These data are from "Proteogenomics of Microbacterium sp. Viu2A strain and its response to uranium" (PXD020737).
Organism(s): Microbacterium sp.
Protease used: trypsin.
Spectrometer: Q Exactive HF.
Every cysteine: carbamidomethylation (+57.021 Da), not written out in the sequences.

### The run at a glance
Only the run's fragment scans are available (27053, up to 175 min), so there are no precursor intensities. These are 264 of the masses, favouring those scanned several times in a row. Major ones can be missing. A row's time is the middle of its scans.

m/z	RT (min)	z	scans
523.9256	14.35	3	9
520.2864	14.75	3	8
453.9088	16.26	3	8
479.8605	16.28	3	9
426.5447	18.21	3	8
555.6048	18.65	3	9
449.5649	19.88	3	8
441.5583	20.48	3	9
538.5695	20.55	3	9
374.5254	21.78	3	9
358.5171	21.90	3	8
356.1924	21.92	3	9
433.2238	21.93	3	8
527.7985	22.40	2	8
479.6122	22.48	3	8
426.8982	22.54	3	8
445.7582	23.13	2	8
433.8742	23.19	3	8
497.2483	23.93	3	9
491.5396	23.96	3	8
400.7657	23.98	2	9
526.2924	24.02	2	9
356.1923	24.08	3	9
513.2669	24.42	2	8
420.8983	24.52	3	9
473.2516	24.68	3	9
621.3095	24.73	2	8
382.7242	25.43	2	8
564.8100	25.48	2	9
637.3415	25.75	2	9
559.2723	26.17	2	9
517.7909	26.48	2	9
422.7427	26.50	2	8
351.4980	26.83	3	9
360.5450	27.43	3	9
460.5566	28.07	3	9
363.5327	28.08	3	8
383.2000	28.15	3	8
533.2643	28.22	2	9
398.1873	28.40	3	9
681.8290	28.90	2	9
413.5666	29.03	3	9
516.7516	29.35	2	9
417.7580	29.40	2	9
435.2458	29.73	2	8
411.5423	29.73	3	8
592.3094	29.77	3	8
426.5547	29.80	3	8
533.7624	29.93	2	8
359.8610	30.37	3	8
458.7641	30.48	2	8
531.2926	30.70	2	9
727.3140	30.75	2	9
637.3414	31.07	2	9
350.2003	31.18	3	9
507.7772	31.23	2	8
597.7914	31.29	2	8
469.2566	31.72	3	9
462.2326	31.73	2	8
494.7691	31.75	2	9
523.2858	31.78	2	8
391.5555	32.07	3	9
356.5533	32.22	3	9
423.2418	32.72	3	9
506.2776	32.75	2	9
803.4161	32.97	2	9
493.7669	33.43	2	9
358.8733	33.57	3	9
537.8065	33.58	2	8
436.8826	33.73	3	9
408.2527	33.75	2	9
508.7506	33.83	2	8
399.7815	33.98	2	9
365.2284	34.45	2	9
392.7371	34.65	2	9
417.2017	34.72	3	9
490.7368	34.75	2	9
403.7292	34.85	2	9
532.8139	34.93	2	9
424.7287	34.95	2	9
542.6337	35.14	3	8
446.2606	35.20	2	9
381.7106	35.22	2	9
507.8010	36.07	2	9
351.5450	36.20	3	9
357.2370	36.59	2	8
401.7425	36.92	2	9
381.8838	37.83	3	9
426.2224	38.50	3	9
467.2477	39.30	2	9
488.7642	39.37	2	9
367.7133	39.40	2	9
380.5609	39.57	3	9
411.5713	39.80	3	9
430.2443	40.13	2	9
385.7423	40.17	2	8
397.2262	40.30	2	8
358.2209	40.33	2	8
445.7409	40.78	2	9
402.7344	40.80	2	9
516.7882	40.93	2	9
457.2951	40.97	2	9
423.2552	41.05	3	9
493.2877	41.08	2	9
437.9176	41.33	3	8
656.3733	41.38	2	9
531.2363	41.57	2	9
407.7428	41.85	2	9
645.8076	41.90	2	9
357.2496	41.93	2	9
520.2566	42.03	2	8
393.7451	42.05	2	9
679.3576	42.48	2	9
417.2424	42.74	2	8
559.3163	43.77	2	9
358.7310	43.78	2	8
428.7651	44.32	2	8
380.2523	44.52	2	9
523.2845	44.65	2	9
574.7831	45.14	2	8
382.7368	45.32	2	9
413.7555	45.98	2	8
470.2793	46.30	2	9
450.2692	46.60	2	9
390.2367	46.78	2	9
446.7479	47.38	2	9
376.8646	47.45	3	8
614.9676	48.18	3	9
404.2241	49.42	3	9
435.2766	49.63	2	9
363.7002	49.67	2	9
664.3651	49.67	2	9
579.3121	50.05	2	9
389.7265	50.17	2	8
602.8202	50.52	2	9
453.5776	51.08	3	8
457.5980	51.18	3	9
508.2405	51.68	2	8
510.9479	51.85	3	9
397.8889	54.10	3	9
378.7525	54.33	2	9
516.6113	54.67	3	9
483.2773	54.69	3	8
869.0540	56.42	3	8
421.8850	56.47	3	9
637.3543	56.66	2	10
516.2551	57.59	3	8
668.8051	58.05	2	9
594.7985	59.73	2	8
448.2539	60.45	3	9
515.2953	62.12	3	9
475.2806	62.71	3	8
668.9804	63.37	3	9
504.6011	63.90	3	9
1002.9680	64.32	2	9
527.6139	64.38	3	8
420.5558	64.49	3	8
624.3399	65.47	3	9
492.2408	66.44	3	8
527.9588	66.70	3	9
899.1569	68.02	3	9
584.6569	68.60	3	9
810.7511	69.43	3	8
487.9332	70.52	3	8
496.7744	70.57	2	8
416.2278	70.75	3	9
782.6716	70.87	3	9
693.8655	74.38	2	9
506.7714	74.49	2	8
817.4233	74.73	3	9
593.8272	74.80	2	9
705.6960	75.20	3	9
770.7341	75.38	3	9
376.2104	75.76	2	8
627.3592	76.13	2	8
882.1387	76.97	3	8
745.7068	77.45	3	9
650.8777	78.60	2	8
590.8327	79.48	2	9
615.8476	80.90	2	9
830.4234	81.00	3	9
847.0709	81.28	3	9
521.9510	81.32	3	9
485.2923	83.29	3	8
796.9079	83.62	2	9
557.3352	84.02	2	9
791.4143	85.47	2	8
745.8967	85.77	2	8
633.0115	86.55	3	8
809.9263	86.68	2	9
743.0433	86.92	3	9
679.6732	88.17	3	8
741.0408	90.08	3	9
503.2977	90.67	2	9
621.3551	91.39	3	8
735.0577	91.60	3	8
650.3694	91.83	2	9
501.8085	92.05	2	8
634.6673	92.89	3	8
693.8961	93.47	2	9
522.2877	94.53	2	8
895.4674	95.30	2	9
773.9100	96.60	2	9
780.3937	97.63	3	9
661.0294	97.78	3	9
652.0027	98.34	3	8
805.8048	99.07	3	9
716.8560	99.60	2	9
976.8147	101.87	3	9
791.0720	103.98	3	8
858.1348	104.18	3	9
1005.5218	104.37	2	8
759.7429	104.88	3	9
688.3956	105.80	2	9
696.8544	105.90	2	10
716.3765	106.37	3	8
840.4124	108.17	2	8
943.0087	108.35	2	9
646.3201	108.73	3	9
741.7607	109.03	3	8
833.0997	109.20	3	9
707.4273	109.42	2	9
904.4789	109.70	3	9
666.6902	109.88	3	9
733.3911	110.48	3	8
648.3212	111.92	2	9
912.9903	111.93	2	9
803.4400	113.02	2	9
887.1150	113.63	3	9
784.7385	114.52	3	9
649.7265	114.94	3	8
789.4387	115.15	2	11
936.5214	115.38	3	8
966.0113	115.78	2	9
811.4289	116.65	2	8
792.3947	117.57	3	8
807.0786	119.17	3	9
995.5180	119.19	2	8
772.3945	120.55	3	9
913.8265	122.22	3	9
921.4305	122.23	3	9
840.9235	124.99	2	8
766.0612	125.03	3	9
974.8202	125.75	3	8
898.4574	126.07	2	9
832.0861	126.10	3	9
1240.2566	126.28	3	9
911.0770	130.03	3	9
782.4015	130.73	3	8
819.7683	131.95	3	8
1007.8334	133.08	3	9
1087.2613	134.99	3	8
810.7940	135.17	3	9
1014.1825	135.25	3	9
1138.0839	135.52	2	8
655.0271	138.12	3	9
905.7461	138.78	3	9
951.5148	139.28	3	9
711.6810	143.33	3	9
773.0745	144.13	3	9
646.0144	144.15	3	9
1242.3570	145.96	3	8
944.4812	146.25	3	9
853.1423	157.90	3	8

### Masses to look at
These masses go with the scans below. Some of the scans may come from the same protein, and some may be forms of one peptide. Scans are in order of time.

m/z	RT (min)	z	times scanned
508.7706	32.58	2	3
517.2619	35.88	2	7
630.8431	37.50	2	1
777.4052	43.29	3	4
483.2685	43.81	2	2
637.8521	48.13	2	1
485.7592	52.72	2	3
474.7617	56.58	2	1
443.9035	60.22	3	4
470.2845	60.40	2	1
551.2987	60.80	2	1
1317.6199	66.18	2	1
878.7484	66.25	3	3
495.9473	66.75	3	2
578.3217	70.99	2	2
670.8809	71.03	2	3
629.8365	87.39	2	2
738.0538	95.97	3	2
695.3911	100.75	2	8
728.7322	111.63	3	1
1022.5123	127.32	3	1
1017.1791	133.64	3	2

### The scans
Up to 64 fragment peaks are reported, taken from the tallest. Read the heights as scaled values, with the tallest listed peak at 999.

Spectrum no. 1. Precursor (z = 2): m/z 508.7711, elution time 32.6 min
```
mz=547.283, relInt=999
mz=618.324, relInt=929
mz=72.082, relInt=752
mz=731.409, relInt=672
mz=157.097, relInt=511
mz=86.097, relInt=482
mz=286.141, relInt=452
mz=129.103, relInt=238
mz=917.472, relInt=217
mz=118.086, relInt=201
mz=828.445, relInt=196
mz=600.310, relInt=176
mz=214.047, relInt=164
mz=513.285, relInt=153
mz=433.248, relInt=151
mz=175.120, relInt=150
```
Possible sequences:
1) VGELASGVER (0.99)
From: ABC transporter ATP-binding protein (PWF71_11695, A0AAJ5V975, Microbacterium maritypicum)
Fragment ions:
```
mz=547.283, relInt=999, ann=y5
mz=618.324, relInt=929, ann=y6
mz=72.082, relInt=752, ann=imm. V
mz=731.409, relInt=672, ann=y7
mz=157.097, relInt=511, ann=b2
mz=86.097, relInt=482, ann=imm. L/I
mz=286.141, relInt=452, ann=b3
mz=129.103, relInt=238, ann=a2
mz=917.472, relInt=217, ann=y9
mz=118.086, relInt=201, ann=unknown
mz=828.445, relInt=196, ann=unknown
mz=600.310, relInt=176, ann=y6-H2O
mz=214.047, relInt=164, ann=unknown
mz=513.285, relInt=153, ann=unknown
mz=433.248, relInt=151, ann=unknown
mz=175.120, relInt=150, ann=y1
```

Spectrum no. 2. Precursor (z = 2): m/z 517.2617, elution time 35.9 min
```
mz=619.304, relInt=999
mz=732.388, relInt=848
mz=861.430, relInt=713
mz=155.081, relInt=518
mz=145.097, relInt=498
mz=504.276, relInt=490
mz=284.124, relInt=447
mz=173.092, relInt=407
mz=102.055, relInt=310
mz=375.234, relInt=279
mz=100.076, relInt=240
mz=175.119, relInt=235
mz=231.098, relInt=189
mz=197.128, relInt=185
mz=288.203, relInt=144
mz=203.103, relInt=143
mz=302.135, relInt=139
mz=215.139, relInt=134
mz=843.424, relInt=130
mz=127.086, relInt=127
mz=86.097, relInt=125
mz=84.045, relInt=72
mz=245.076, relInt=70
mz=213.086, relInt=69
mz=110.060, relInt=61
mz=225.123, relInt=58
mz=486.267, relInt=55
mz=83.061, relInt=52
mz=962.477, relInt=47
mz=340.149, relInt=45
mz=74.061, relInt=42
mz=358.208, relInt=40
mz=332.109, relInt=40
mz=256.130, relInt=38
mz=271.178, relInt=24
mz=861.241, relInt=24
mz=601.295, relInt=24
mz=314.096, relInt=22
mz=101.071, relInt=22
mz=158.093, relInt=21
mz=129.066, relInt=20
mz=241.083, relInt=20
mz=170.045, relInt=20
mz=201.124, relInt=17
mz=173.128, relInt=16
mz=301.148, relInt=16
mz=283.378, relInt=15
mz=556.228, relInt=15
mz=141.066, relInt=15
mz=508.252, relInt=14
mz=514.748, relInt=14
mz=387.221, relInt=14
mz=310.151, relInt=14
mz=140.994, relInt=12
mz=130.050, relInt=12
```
Possible sequences:
1) ATEIDESIR (0.99)
From: 30S ribosomal protein S13 (rpsM, A0ACD4B4K8, Microbacterium maritypicum)
Fragment ions:
```
mz=619.304, relInt=999, ann=y5
mz=732.388, relInt=848, ann=y6
mz=861.430, relInt=713, ann=y7
mz=155.081, relInt=518, ann=b2-H2O
mz=145.097, relInt=498, ann=a2
mz=504.276, relInt=490, ann=y4
mz=284.124, relInt=447, ann=b3-H2O
mz=173.092, relInt=407, ann=b2
mz=102.055, relInt=310, ann=imm. E
mz=375.234, relInt=279, ann=y3
mz=100.076, relInt=240, ann=unknown
mz=175.119, relInt=235, ann=y1
mz=231.098, relInt=189, ann=internal TE
mz=197.128, relInt=185, ann=unknown
mz=288.203, relInt=144, ann=y2
mz=203.103, relInt=143, ann=internal TE-CO
mz=302.135, relInt=139, ann=b3
mz=215.139, relInt=134, ann=unknown
mz=843.424, relInt=130, ann=y7-H2O
mz=127.086, relInt=127, ann=unknown
mz=86.097, relInt=125, ann=imm. L/I
mz=84.045, relInt=72, ann=imm. E-H2O
mz=245.076, relInt=70, ann=internal DE
mz=213.086, relInt=69, ann=internal TE-H2O
mz=110.060, relInt=61, ann=unknown
mz=225.123, relInt=58, ann=unknown
mz=486.267, relInt=55, ann=y4-H2O
mz=83.061, relInt=52, ann=unknown
mz=962.477, relInt=47, ann=y8
mz=340.149, relInt=45, ann=unknown
mz=74.061, relInt=42, ann=imm. T
mz=358.208, relInt=40, ann=y3-NH3
mz=332.109, relInt=40, ann=internal DES
mz=256.130, relInt=38, ann=unknown
mz=271.178, relInt=24, ann=y2-NH3
mz=861.241, relInt=24, ann=unknown
mz=601.295, relInt=24, ann=y5-H2O
mz=314.096, relInt=22, ann=internal DES-H2O
mz=101.071, relInt=22, ann=unknown
mz=158.093, relInt=21, ann=y1-NH3
mz=129.066, relInt=20, ann=unknown
mz=241.083, relInt=20, ann=unknown
mz=170.045, relInt=20, ann=unknown
mz=201.124, relInt=17, ann=internal SI
mz=173.128, relInt=16, ann=internal SI-CO
mz=301.148, relInt=16, ann=y5-H2O²⁺
mz=283.378, relInt=15, ann=unknown
mz=556.228, relInt=15, ann=unknown
mz=141.066, relInt=15, ann=unknown
mz=508.252, relInt=14, ann=p-H2O²⁺
mz=514.748, relInt=14, ann=unknown
mz=387.221, relInt=14, ann=unknown
mz=310.151, relInt=14, ann=unknown
mz=140.994, relInt=12, ann=unknown
mz=130.050, relInt=12, ann=unknown
```

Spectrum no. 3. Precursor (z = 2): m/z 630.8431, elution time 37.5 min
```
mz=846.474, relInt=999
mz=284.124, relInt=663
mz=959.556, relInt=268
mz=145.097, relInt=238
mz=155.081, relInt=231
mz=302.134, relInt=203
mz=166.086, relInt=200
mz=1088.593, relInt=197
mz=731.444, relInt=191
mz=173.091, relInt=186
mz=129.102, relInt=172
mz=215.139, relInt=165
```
Relative to scan 2, this peptide measures about 227.16 Da heavier. Shared peaks include that scan's b2 and b3. Shifted by that mass: that scan's y4 to 731.444 (y6 here), y5 to 846.474 (y7 here), y6 to 959.556 (y8 here), y7 to 1088.593 (y9 here).
Possible sequences:
1) ATEIDESIRVK (0.90)
From: 30S ribosomal protein S13 (rpsM, A0ACD4B4K8, Microbacterium maritypicum)
Fragment ions:
```
mz=846.474, relInt=999, ann=y7
mz=284.124, relInt=663, ann=b3-H2O
mz=959.556, relInt=268, ann=y8
mz=145.097, relInt=238, ann=a2
mz=155.081, relInt=231, ann=b2-H2O
mz=302.134, relInt=203, ann=b3
mz=166.086, relInt=200, ann=unknown
mz=1088.593, relInt=197, ann=y9
mz=731.444, relInt=191, ann=y6
mz=173.091, relInt=186, ann=b2
mz=129.102, relInt=172, ann=y1-H2O
mz=215.139, relInt=165, ann=unknown
```

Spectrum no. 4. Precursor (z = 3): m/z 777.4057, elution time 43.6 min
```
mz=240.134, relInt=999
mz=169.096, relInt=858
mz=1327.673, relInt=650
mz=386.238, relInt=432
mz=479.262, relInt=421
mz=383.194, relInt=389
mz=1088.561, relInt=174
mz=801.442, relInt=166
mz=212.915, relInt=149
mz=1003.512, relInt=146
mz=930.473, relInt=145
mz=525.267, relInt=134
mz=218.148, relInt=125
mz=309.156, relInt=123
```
Possible sequences:
1) PAAPAAPVADAAPAASAEASEKPAAK (0.90)
From: FAD-dependent oxidoreductase (PWF71_11420, A0AAJ5VEQ5, Microbacterium maritypicum)
Fragment ions:
```
mz=240.134, relInt=999, ann=b3
mz=169.096, relInt=858, ann=b2
mz=1327.673, relInt=650, ann=y14
mz=386.238, relInt=432, ann=y4
mz=479.262, relInt=421, ann=b6
mz=383.194, relInt=389, ann=unknown
mz=1088.561, relInt=174, ann=y11
mz=801.442, relInt=166, ann=y8
mz=212.915, relInt=149, ann=unknown
mz=1003.512, relInt=146, ann=b12
mz=930.473, relInt=145, ann=y9
mz=525.267, relInt=134, ann=internal PVADAA
mz=218.148, relInt=125, ann=y2
mz=309.156, relInt=123, ann=unknown
```

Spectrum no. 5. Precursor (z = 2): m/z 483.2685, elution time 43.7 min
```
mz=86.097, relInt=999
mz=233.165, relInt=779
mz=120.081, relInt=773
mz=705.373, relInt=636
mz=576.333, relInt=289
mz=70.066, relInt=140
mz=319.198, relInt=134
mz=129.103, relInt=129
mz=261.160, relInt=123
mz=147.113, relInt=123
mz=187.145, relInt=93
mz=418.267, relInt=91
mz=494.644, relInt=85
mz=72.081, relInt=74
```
Possible sequences:
1) LFEASVTAK (0.99)
From: Amino acid-binding ACT protein (NMQ05_16120, A0ACD4B5G4, Microbacterium maritypicum)
Fragment ions:
```
mz=86.097, relInt=999, ann=imm. L/I
mz=233.165, relInt=779, ann=a2
mz=120.081, relInt=773, ann=imm. F
mz=705.373, relInt=636, ann=y7
mz=576.333, relInt=289, ann=y6
mz=70.066, relInt=140, ann=unknown
mz=319.198, relInt=134, ann=y3
mz=129.103, relInt=129, ann=y1-H2O
mz=261.160, relInt=123, ann=b2
mz=147.113, relInt=123, ann=y1
mz=187.145, relInt=93, ann=unknown
mz=418.267, relInt=91, ann=y4
mz=494.644, relInt=85, ann=unknown
mz=72.081, relInt=74, ann=imm. V
```

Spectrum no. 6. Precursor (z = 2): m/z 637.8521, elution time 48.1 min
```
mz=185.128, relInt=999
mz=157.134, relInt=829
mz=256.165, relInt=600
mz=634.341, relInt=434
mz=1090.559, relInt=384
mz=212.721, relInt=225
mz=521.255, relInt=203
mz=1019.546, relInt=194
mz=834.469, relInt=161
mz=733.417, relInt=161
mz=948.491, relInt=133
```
Possible sequences:
1) ALAANTVISASEK (0.99)
From: non-specific serine/threonine protein kinase (MLI01_01260, A0A4Y4B0H0, Microbacterium maritypicum)
Fragment ions:
```
mz=185.128, relInt=999, ann=b2
mz=157.134, relInt=829, ann=a2
mz=256.165, relInt=600, ann=b3
mz=634.341, relInt=434, ann=y6
mz=1090.559, relInt=384, ann=y11
mz=212.721, relInt=225, ann=unknown
mz=521.255, relInt=203, ann=y5
mz=1019.546, relInt=194, ann=y10
mz=834.469, relInt=161, ann=y8
mz=733.417, relInt=161, ann=y7
mz=948.491, relInt=133, ann=y9
```

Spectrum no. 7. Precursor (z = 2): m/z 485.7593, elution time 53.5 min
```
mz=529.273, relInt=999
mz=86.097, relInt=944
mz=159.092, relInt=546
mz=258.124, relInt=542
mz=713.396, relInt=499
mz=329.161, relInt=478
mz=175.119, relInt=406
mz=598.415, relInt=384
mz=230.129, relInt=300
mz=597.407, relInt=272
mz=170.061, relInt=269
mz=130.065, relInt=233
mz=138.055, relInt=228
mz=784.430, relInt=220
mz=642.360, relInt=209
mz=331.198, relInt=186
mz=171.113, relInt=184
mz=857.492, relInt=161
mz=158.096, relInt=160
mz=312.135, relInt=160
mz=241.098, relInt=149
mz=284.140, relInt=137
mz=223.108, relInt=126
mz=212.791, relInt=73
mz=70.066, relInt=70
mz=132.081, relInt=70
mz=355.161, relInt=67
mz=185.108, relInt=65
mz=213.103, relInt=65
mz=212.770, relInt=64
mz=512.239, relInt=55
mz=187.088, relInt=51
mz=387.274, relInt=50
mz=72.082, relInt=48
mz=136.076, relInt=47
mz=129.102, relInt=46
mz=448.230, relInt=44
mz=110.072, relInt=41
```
Possible sequences:
1) WAALPAADR (0.99)
From: L-glutamate gamma-semialdehyde dehydrogenase (F6W70_01005, A0AAD3ZZ11, Microbacterium maritypicum)
Fragment ions:
```
mz=529.273, relInt=999, ann=y5
mz=86.097, relInt=944, ann=imm. L/I
mz=159.092, relInt=546, ann=imm. W
mz=258.124, relInt=542, ann=b2
mz=713.396, relInt=499, ann=y7
mz=329.161, relInt=478, ann=b3
mz=175.119, relInt=406, ann=y1
mz=598.415, relInt=384, ann=unknown
mz=230.129, relInt=300, ann=a2
mz=597.407, relInt=272, ann=unknown
mz=170.061, relInt=269, ann=unknown
mz=130.065, relInt=233, ann=unknown
mz=138.055, relInt=228, ann=unknown
mz=784.430, relInt=220, ann=y8
mz=642.360, relInt=209, ann=y6
mz=331.198, relInt=186, ann=unknown
mz=171.113, relInt=184, ann=unknown
mz=857.492, relInt=161, ann=unknown
mz=158.096, relInt=160, ann=unknown
mz=312.135, relInt=160, ann=unknown
mz=241.098, relInt=149, ann=unknown
mz=284.140, relInt=137, ann=unknown
mz=223.108, relInt=126, ann=unknown
mz=212.791, relInt=73, ann=unknown
mz=70.066, relInt=70, ann=imm. P
mz=132.081, relInt=70, ann=unknown
mz=355.161, relInt=67, ann=internal PAAD
mz=185.108, relInt=65, ann=unknown
mz=213.103, relInt=65, ann=unknown
mz=212.770, relInt=64, ann=unknown
mz=512.239, relInt=55, ann=unknown
mz=187.088, relInt=51, ann=unknown
mz=387.274, relInt=50, ann=unknown
mz=72.082, relInt=48, ann=unknown
mz=136.076, relInt=47, ann=unknown
mz=129.102, relInt=46, ann=unknown
mz=448.230, relInt=44, ann=unknown
mz=110.072, relInt=41, ann=unknown
```

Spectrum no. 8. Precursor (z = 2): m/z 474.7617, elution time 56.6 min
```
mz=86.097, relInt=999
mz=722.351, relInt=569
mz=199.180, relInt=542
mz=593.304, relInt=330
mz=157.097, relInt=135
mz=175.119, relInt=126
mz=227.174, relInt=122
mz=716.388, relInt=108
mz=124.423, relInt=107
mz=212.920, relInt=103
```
Possible sequences:
1) ILEAAFER (0.90)
From: Iron-containing redox enzyme family protein (MLI01_27830, A0A4Y4B7X9, Microbacterium maritypicum)
Fragment ions:
```
mz=86.097, relInt=999, ann=imm. L/I
mz=722.351, relInt=569, ann=y6
mz=199.180, relInt=542, ann=a2
mz=593.304, relInt=330, ann=y5
mz=157.097, relInt=135, ann=unknown
mz=175.119, relInt=126, ann=y1
mz=227.174, relInt=122, ann=b2
mz=716.388, relInt=108, ann=unknown
mz=124.423, relInt=107, ann=unknown
mz=212.920, relInt=103, ann=unknown
```

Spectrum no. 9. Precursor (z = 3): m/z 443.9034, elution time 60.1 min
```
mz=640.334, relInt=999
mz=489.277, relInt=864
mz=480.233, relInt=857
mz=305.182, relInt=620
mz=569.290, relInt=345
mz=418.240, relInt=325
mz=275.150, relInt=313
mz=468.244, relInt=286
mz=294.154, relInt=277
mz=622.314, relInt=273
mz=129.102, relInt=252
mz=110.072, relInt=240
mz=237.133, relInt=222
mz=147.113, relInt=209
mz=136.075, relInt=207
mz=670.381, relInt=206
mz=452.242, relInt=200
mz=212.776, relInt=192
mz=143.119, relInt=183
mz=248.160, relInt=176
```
Possible sequences:
1) VHGWPLATYGTK (0.99)
From: L-glutamate gamma-semialdehyde dehydrogenase (F6W70_01005, A0AAD3ZZ11, Microbacterium maritypicum)
Fragment ions:
```
mz=640.334, relInt=999, ann=y6
mz=489.277, relInt=864, ann=unknown
mz=480.233, relInt=857, ann=b4
mz=305.182, relInt=620, ann=y3
mz=569.290, relInt=345, ann=y5
mz=418.240, relInt=325, ann=unknown
mz=275.150, relInt=313, ann=unknown
mz=468.244, relInt=286, ann=y4
mz=294.154, relInt=277, ann=b3
mz=622.314, relInt=273, ann=y6-H2O
mz=129.102, relInt=252, ann=y1-H2O
mz=110.072, relInt=240, ann=imm. H
mz=237.133, relInt=222, ann=b2
mz=147.113, relInt=209, ann=y1
mz=136.075, relInt=207, ann=imm. Y
mz=670.381, relInt=206, ann=unknown
mz=452.242, relInt=200, ann=a4
mz=212.776, relInt=192, ann=unknown
mz=143.119, relInt=183, ann=unknown
mz=248.160, relInt=176, ann=y2
```

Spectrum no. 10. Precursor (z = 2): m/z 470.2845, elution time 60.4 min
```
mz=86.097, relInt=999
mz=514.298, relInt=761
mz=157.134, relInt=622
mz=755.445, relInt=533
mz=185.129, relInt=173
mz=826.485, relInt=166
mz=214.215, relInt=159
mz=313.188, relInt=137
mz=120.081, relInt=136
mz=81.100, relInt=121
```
Possible sequences:
1) LAGAIPELR (0.99)
From: Amidohydrolase family protein (PWF71_15240, A0AAJ5VAF3, Microbacterium maritypicum)
Fragment ions:
```
mz=86.097, relInt=999, ann=imm. L/I
mz=514.298, relInt=761, ann=y4
mz=157.134, relInt=622, ann=a2
mz=755.445, relInt=533, ann=y7
mz=185.129, relInt=173, ann=b2
mz=826.485, relInt=166, ann=y8
mz=214.215, relInt=159, ann=unknown
mz=313.188, relInt=137, ann=b4
mz=120.081, relInt=136, ann=unknown
mz=81.100, relInt=121, ann=unknown
```

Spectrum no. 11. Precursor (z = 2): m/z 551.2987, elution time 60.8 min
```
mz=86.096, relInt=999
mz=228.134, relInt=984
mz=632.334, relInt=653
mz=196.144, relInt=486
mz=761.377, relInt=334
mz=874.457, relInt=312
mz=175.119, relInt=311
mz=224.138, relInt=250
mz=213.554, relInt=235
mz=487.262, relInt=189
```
Possible sequences:
1) LNLETGLADR (0.90)
From: Electron transfer flavoprotein subunit beta (fixA, A0A4Y4BAF0, Microbacterium maritypicum)
Fragment ions:
```
mz=86.096, relInt=999, ann=imm. L/I
mz=228.134, relInt=984, ann=b2
mz=632.334, relInt=653, ann=y6
mz=196.144, relInt=486, ann=unknown
mz=761.377, relInt=334, ann=y7
mz=874.457, relInt=312, ann=y8
mz=175.119, relInt=311, ann=y1
mz=224.138, relInt=250, ann=unknown
mz=213.554, relInt=235, ann=unknown
mz=487.262, relInt=189, ann=unknown
```

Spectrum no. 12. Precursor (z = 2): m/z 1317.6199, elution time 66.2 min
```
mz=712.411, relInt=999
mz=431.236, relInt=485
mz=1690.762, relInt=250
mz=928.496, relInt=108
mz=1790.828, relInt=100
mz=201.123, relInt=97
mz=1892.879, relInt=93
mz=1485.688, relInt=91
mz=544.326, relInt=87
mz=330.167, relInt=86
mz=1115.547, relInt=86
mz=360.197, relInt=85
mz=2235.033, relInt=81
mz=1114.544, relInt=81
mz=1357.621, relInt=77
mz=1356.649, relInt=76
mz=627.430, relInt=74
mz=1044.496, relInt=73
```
Possible sequences:
1) TVEAPSGTTTGFENQADTDPAIAANR (0.90)
From: L-glutamate gamma-semialdehyde dehydrogenase (F6W70_01005, A0AAD3ZZ11, Microbacterium maritypicum)
Fragment ions:
```
mz=712.411, relInt=999, ann=y7
mz=431.236, relInt=485, ann=y4
mz=1690.762, relInt=250, ann=unknown
mz=928.496, relInt=108, ann=y9
mz=1790.828, relInt=100, ann=y17
mz=201.123, relInt=97, ann=b2
mz=1892.879, relInt=93, ann=unknown
mz=1485.688, relInt=91, ann=y14
mz=544.326, relInt=87, ann=y5
mz=330.167, relInt=86, ann=b3
mz=1115.547, relInt=86, ann=y11 isotope
mz=360.197, relInt=85, ann=y3
mz=2235.033, relInt=81, ann=unknown
mz=1114.544, relInt=81, ann=y11
mz=1357.621, relInt=77, ann=unknown
mz=1356.649, relInt=76, ann=y13
mz=627.430, relInt=74, ann=unknown
mz=1044.496, relInt=73, ann=unknown
```

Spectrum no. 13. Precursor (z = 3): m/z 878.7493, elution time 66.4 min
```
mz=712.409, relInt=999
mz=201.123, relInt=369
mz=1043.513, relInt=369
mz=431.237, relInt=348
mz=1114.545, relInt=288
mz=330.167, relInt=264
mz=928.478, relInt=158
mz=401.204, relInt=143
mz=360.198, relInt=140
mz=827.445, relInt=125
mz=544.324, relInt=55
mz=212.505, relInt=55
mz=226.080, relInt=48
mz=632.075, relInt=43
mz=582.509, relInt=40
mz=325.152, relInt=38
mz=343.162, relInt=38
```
Same neutral mass as scan 12, at another charge and at about the same time. The peaks in common include scan 12's b2, b3, y3, y4, y5, y7, y9 and y11.
Possible sequences:
1) TVEAPSGTTTGFENQADTDPAIAANR (0.90)
From: L-glutamate gamma-semialdehyde dehydrogenase (F6W70_01005, A0AAD3ZZ11, Microbacterium maritypicum)
Fragment ions:
```
mz=712.409, relInt=999, ann=y7
mz=201.123, relInt=369, ann=b2
mz=1043.513, relInt=369, ann=y10
mz=431.237, relInt=348, ann=y4
mz=1114.545, relInt=288, ann=y11
mz=330.167, relInt=264, ann=b3
mz=928.478, relInt=158, ann=y9
mz=401.204, relInt=143, ann=b4
mz=360.198, relInt=140, ann=y3
mz=827.445, relInt=125, ann=y8
mz=544.324, relInt=55, ann=y5
mz=212.505, relInt=55, ann=unknown
mz=226.080, relInt=48, ann=unknown
mz=632.075, relInt=43, ann=unknown
mz=582.509, relInt=40, ann=unknown
mz=325.152, relInt=38, ann=unknown
mz=343.162, relInt=38, ann=internal PSGT
```

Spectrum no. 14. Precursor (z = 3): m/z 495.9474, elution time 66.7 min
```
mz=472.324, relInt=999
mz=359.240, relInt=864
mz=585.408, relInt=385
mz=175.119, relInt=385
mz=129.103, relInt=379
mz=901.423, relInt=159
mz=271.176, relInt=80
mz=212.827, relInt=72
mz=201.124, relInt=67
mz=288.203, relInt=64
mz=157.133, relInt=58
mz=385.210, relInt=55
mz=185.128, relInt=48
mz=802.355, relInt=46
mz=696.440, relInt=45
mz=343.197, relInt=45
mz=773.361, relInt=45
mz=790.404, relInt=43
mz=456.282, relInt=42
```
Possible sequences:
1) VKDLSDDQLIALR (0.95)
From: 30S ribosomal protein S13 (rpsM, A0ACD4B4K8, Microbacterium maritypicum)
Fragment ions:
```
mz=472.324, relInt=999, ann=y4
mz=359.240, relInt=864, ann=y3
mz=585.408, relInt=385, ann=y5
mz=175.119, relInt=385, ann=y1
mz=129.103, relInt=379, ann=unknown
mz=901.423, relInt=159, ann=b8
mz=271.176, relInt=80, ann=y2-NH3
mz=212.827, relInt=72, ann=unknown
mz=201.124, relInt=67, ann=internal LS
mz=288.203, relInt=64, ann=y2
mz=157.133, relInt=58, ann=internal IA-CO
mz=385.210, relInt=55, ann=unknown
mz=185.128, relInt=48, ann=internal IA
mz=802.355, relInt=46, ann=unknown
mz=696.440, relInt=45, ann=y6-NH3
mz=343.197, relInt=45, ann=b3
mz=773.361, relInt=45, ann=b7
mz=790.404, relInt=43, ann=unknown
mz=456.282, relInt=42, ann=b4
```

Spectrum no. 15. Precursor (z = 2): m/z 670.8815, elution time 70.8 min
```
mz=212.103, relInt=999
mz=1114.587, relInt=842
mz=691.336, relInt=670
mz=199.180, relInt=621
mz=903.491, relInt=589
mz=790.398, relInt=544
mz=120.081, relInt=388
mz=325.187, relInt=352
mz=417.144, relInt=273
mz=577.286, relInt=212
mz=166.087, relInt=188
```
Possible sequences:
1) IIPNLVNVSSER (0.90)
From: non-specific serine/threonine protein kinase (MLI01_01260, A0A4Y4B0H0, Microbacterium maritypicum)
Fragment ions:
```
mz=212.103, relInt=999, ann=internal PN
mz=1114.587, relInt=842, ann=y10
mz=691.336, relInt=670, ann=y6
mz=199.180, relInt=621, ann=a2
mz=903.491, relInt=589, ann=y8
mz=790.398, relInt=544, ann=y7
mz=120.081, relInt=388, ann=unknown
mz=325.187, relInt=352, ann=internal IPN
mz=417.144, relInt=273, ann=unknown
mz=577.286, relInt=212, ann=y5
mz=166.087, relInt=188, ann=unknown
```

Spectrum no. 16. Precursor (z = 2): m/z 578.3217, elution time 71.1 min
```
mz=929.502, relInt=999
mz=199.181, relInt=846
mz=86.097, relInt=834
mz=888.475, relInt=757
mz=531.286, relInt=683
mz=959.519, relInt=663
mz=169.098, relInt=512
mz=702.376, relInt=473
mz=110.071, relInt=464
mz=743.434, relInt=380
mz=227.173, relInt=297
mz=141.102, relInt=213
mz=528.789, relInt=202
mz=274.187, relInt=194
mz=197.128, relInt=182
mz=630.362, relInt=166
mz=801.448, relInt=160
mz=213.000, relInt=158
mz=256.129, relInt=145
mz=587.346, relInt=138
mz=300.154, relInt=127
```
Possible sequences:
1) VPASVDLDALR (0.99)
From: Amino acid-binding ACT protein (NMQ05_16120, A0ACD4B5G4, Microbacterium maritypicum)
Fragment ions:
```
mz=929.502, relInt=999, ann=unknown
mz=199.181, relInt=846, ann=unknown
mz=86.097, relInt=834, ann=imm. L/I
mz=888.475, relInt=757, ann=y8
mz=531.286, relInt=683, ann=unknown
mz=959.519, relInt=663, ann=y9
mz=169.098, relInt=512, ann=unknown
mz=702.376, relInt=473, ann=y6
mz=110.071, relInt=464, ann=unknown
mz=743.434, relInt=380, ann=unknown
mz=227.173, relInt=297, ann=unknown
mz=141.102, relInt=213, ann=unknown
mz=528.789, relInt=202, ann=y10²⁺
mz=274.187, relInt=194, ann=unknown
mz=197.128, relInt=182, ann=b2
mz=630.362, relInt=166, ann=unknown
mz=801.448, relInt=160, ann=y7
mz=213.000, relInt=158, ann=unknown
mz=256.129, relInt=145, ann=internal PAS
mz=587.346, relInt=138, ann=y5
mz=300.154, relInt=127, ann=internal LDA
```

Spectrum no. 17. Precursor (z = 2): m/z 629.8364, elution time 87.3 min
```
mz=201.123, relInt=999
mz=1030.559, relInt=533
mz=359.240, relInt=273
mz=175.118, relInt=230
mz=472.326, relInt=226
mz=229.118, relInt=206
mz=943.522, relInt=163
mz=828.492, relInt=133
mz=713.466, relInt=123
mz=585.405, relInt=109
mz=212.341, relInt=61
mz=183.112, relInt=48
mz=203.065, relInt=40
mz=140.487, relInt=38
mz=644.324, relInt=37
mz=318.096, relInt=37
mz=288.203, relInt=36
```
Compared with scan 14, this peptide measures about 227.16 Da lighter. Recurring here: scan 14's y1, y2, y3, y4 and y5. Shifted by that mass: scan 14's b4 to 229.118 (b2 here).
Possible sequences:
1) DLSDDQLIALR (0.99)
From: 30S ribosomal protein S13 (rpsM, A0ACD4B4K8, Microbacterium maritypicum)
Fragment ions:
```
mz=201.123, relInt=999, ann=a2
mz=1030.559, relInt=533, ann=y9
mz=359.240, relInt=273, ann=y3
mz=175.118, relInt=230, ann=y1
mz=472.326, relInt=226, ann=y4
mz=229.118, relInt=206, ann=b2
mz=943.522, relInt=163, ann=y8
mz=828.492, relInt=133, ann=y7
mz=713.466, relInt=123, ann=y6
mz=585.405, relInt=109, ann=y5
mz=212.341, relInt=61, ann=unknown
mz=183.112, relInt=48, ann=unknown
mz=203.065, relInt=40, ann=internal SD
mz=140.487, relInt=38, ann=unknown
mz=644.324, relInt=37, ann=unknown
mz=318.096, relInt=37, ann=unknown
mz=288.203, relInt=36, ann=y2
```

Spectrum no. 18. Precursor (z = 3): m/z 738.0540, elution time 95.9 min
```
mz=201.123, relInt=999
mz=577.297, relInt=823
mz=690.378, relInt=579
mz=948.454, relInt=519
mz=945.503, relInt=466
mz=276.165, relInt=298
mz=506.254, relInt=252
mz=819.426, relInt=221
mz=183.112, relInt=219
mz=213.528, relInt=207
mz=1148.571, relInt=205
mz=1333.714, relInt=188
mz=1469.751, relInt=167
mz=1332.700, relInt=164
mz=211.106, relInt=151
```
Possible sequences:
1) EVSGVLSAHALSIEELATETR (0.90)
From: Amino acid-binding ACT protein (NMQ05_16120, A0ACD4B5G4, Microbacterium maritypicum)
Fragment ions:
```
mz=201.123, relInt=999, ann=a2
mz=577.297, relInt=823, ann=y5
mz=690.378, relInt=579, ann=y6
mz=948.454, relInt=519, ann=y8
mz=945.503, relInt=466, ann=unknown
mz=276.165, relInt=298, ann=y2
mz=506.254, relInt=252, ann=y4
mz=819.426, relInt=221, ann=y7
mz=183.112, relInt=219, ann=unknown
mz=213.528, relInt=207, ann=unknown
mz=1148.571, relInt=205, ann=y10
mz=1333.714, relInt=188, ann=y12 isotope
mz=1469.751, relInt=167, ann=y13
mz=1332.700, relInt=164, ann=y12
mz=211.106, relInt=151, ann=b2-H2O
```

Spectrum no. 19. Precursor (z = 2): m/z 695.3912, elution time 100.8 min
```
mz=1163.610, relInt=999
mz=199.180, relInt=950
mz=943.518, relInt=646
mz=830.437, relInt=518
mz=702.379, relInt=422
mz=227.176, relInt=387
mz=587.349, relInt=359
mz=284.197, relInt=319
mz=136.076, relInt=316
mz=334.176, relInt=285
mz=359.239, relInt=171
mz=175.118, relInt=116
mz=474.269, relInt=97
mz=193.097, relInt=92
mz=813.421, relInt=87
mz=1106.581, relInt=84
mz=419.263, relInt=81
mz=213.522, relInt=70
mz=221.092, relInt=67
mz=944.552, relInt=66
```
Possible sequences:
1) LLGYLQDIDIAR (0.99)
From: 30S ribosomal protein S15 (rpsO, A0ACD4B244, Microbacterium maritypicum)
Fragment ions:
```
mz=1163.610, relInt=999, ann=y10
mz=199.180, relInt=950, ann=a2
mz=943.518, relInt=646, ann=y8
mz=830.437, relInt=518, ann=y7
mz=702.379, relInt=422, ann=y6
mz=227.176, relInt=387, ann=b2
mz=587.349, relInt=359, ann=y5
mz=284.197, relInt=319, ann=b3
mz=136.076, relInt=316, ann=imm. Y
mz=334.176, relInt=285, ann=internal LGY
mz=359.239, relInt=171, ann=y3
mz=175.118, relInt=116, ann=y1
mz=474.269, relInt=97, ann=y4
mz=193.097, relInt=92, ann=internal GY-CO
mz=813.421, relInt=87, ann=y7-NH3
mz=1106.581, relInt=84, ann=y9
mz=419.263, relInt=81, ann=unknown
mz=213.522, relInt=70, ann=unknown
mz=221.092, relInt=67, ann=internal GY
mz=944.552, relInt=66, ann=unknown
```

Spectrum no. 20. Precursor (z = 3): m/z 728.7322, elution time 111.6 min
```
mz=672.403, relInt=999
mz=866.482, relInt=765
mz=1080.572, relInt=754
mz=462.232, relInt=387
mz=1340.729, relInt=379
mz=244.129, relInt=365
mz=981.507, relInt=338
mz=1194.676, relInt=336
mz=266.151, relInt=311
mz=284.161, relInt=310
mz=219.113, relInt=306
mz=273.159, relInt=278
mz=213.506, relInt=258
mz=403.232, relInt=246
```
Possible sequences:
1) SGVFAVPSVFIVDGHPLSSLR (0.90)
From: Transcriptional regulator (MLI01_10960, A0A4Y4B345, Microbacterium maritypicum)
Fragment ions:
```
mz=672.403, relInt=999, ann=y6
mz=866.482, relInt=765, ann=y8
mz=1080.572, relInt=754, ann=y10
mz=462.232, relInt=387, ann=b5
mz=1340.729, relInt=379, ann=y12
mz=244.129, relInt=365, ann=b3
mz=981.507, relInt=338, ann=y9
mz=1194.676, relInt=336, ann=unknown
mz=266.151, relInt=311, ann=internal VPS-H2O
mz=284.161, relInt=310, ann=internal VPS
mz=219.113, relInt=306, ann=internal FA
mz=273.159, relInt=278, ann=unknown
mz=213.506, relInt=258, ann=unknown
mz=403.232, relInt=246, ann=unknown
```

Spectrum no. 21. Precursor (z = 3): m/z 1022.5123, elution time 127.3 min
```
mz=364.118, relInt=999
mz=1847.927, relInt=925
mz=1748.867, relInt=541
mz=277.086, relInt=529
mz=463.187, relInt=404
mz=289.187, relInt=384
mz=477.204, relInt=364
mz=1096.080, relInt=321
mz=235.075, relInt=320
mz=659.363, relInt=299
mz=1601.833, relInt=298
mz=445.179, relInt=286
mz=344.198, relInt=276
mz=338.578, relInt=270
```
Possible sequences:
1) VSM(+15.99)ELGGNAPFVVFDDADLDKAVEGALAAK (0.60)
From: NAD-dependent succinate-semialdehyde dehydrogenase (NMQ05_14295, A0ACD4B3R4, Microbacterium maritypicum), if the peptide is right
Fragment ions:
```
mz=364.118, relInt=999, ann=internal SM(+15.99)E
mz=1847.927, relInt=925, ann=y18
mz=1748.867, relInt=541, ann=y17
mz=277.086, relInt=529, ann=internal M(+15.99)E
mz=463.187, relInt=404, ann=b4
mz=289.187, relInt=384, ann=y3
mz=477.204, relInt=364, ann=internal SM(+15.99)EL
mz=1096.080, relInt=321, ann=y21²⁺
mz=235.075, relInt=320, ann=internal SM(+15.99)
mz=659.363, relInt=299, ann=y7
mz=1601.833, relInt=298, ann=y16
mz=445.179, relInt=286, ann=b4-H2O
mz=344.198, relInt=276, ann=internal PFV
mz=338.578, relInt=270, ann=unknown
```

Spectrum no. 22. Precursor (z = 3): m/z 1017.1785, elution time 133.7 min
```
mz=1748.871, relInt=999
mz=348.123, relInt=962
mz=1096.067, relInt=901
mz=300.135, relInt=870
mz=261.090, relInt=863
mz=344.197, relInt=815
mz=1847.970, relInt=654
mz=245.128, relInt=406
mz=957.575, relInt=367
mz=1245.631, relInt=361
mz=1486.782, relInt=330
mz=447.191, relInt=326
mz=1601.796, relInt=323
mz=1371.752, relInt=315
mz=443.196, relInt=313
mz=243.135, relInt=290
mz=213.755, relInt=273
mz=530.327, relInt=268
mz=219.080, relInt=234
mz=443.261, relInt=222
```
Possible sequences:
1) VSMELGGNAPFVVFDDADLDKAVEGALAAK (0.90)
From: NAD-dependent succinate-semialdehyde dehydrogenase (NMQ05_14295, A0ACD4B3R4, Microbacterium maritypicum)
Fragment ions:
```
mz=1748.871, relInt=999, ann=y17
mz=348.123, relInt=962, ann=internal SME
mz=1096.067, relInt=901, ann=y21²⁺
mz=300.135, relInt=870, ann=b3-H2O
mz=261.090, relInt=863, ann=internal ME
mz=344.197, relInt=815, ann=internal PFV
mz=1847.970, relInt=654, ann=unknown
mz=245.128, relInt=406, ann=internal PF
mz=957.575, relInt=367, ann=y10
mz=1245.631, relInt=361, ann=y25²⁺
mz=1486.782, relInt=330, ann=y15
mz=447.191, relInt=326, ann=b4
mz=1601.796, relInt=323, ann=y16
mz=1371.752, relInt=315, ann=y14
mz=443.196, relInt=313, ann=unknown
mz=243.135, relInt=290, ann=internal EL
mz=213.755, relInt=273, ann=unknown
mz=530.327, relInt=268, ann=y6
mz=219.080, relInt=234, ann=internal SM
mz=443.261, relInt=222, ann=unknown
```

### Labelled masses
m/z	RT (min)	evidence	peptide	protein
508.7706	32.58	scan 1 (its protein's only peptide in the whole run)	VGELASGVER	ABC transporter ATP-binding protein (A0AAJ5V975) (rests on one peptide)
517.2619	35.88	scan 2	ATEIDESIR	rpsM
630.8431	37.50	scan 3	ATEIDESIRVK	rpsM
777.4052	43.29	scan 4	PAAPAAPVADAAPAASAEASEKPAAK	FAD-dependent oxidoreductase (A0AAJ5VEQ5)
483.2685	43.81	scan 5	LFEASVTAK	Amino acid-binding ACT protein (A0ACD4B5G4)
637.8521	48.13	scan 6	ALAANTVISASEK	non-specific serine/threonine protein kinase (A0A4Y4B0H0)
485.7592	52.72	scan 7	WAALPAADR	L-glutamate gamma-semialdehyde dehydrogenase (A0AAD3ZZ11)
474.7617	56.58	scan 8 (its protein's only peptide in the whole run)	ILEAAFER	Iron-containing redox enzyme family protein (A0A4Y4B7X9) (rests on one peptide)
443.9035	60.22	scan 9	VHGWPLATYGTK	L-glutamate gamma-semialdehyde dehydrogenase (A0AAD3ZZ11)
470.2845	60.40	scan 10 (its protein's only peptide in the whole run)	LAGAIPELR	Amidohydrolase family protein (A0AAJ5VAF3) (rests on one peptide)
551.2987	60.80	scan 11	LNLETGLADR	fixA
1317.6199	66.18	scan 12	TVEAPSGTTTGFENQADTDPAIAANR	L-glutamate gamma-semialdehyde dehydrogenase (A0AAD3ZZ11)
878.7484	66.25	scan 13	TVEAPSGTTTGFENQADTDPAIAANR	L-glutamate gamma-semialdehyde dehydrogenase (A0AAD3ZZ11)
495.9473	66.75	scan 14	VKDLSDDQLIALR	rpsM
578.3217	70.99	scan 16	VPASVDLDALR	Amino acid-binding ACT protein (A0ACD4B5G4)
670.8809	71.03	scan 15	IIPNLVNVSSER	non-specific serine/threonine protein kinase (A0A4Y4B0H0)
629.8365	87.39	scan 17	DLSDDQLIALR	rpsM
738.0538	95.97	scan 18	EVSGVLSAHALSIEELATETR	Amino acid-binding ACT protein (A0ACD4B5G4)
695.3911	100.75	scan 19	LLGYLQDIDIAR	rpsO
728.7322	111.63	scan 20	SGVFAVPSVFIVDGHPLSSLR	Transcriptional regulator (A0A4Y4B345)
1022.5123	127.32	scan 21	VSM(+15.99)ELGGNAPFVVFDDADLDKAVEGALAAK (uncertain)	NAD-dependent succinate-semialdehyde dehydrogenase (A0ACD4B3R4), if the peptide is right
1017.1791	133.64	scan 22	VSMELGGNAPFVVFDDADLDKAVEGALAAK	NAD-dependent succinate-semialdehyde dehydrogenase (A0ACD4B3R4)

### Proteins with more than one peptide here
- Scans 2, 3, 14 and 17: 4 peptides of 30S ribosomal protein S13 (rpsM, A0ACD4B4K8, Microbacterium maritypicum). These scans cover residues 36-57 of its 124 residues.
- Scans 5, 16 and 18: 3 peptides of Amino acid-binding ACT protein (NMQ05_16120, A0ACD4B5G4, Microbacterium maritypicum). These scans cover residues 106-126 and 135-154 of its 171 residues.
- Scans 6 and 15: 2 peptides of non-specific serine/threonine protein kinase (MLI01_01260, A0A4Y4B0H0, Microbacterium maritypicum). These scans cover residues 367-378 and 467-479 of its 562 residues.
- Scans 7, 9, 12 and 13: 3 peptides of L-glutamate gamma-semialdehyde dehydrogenase (F6W70_01005, A0AAD3ZZ11, Microbacterium maritypicum). These scans cover residues 305-316, 474-499 and 544-552 of its 1156 residues.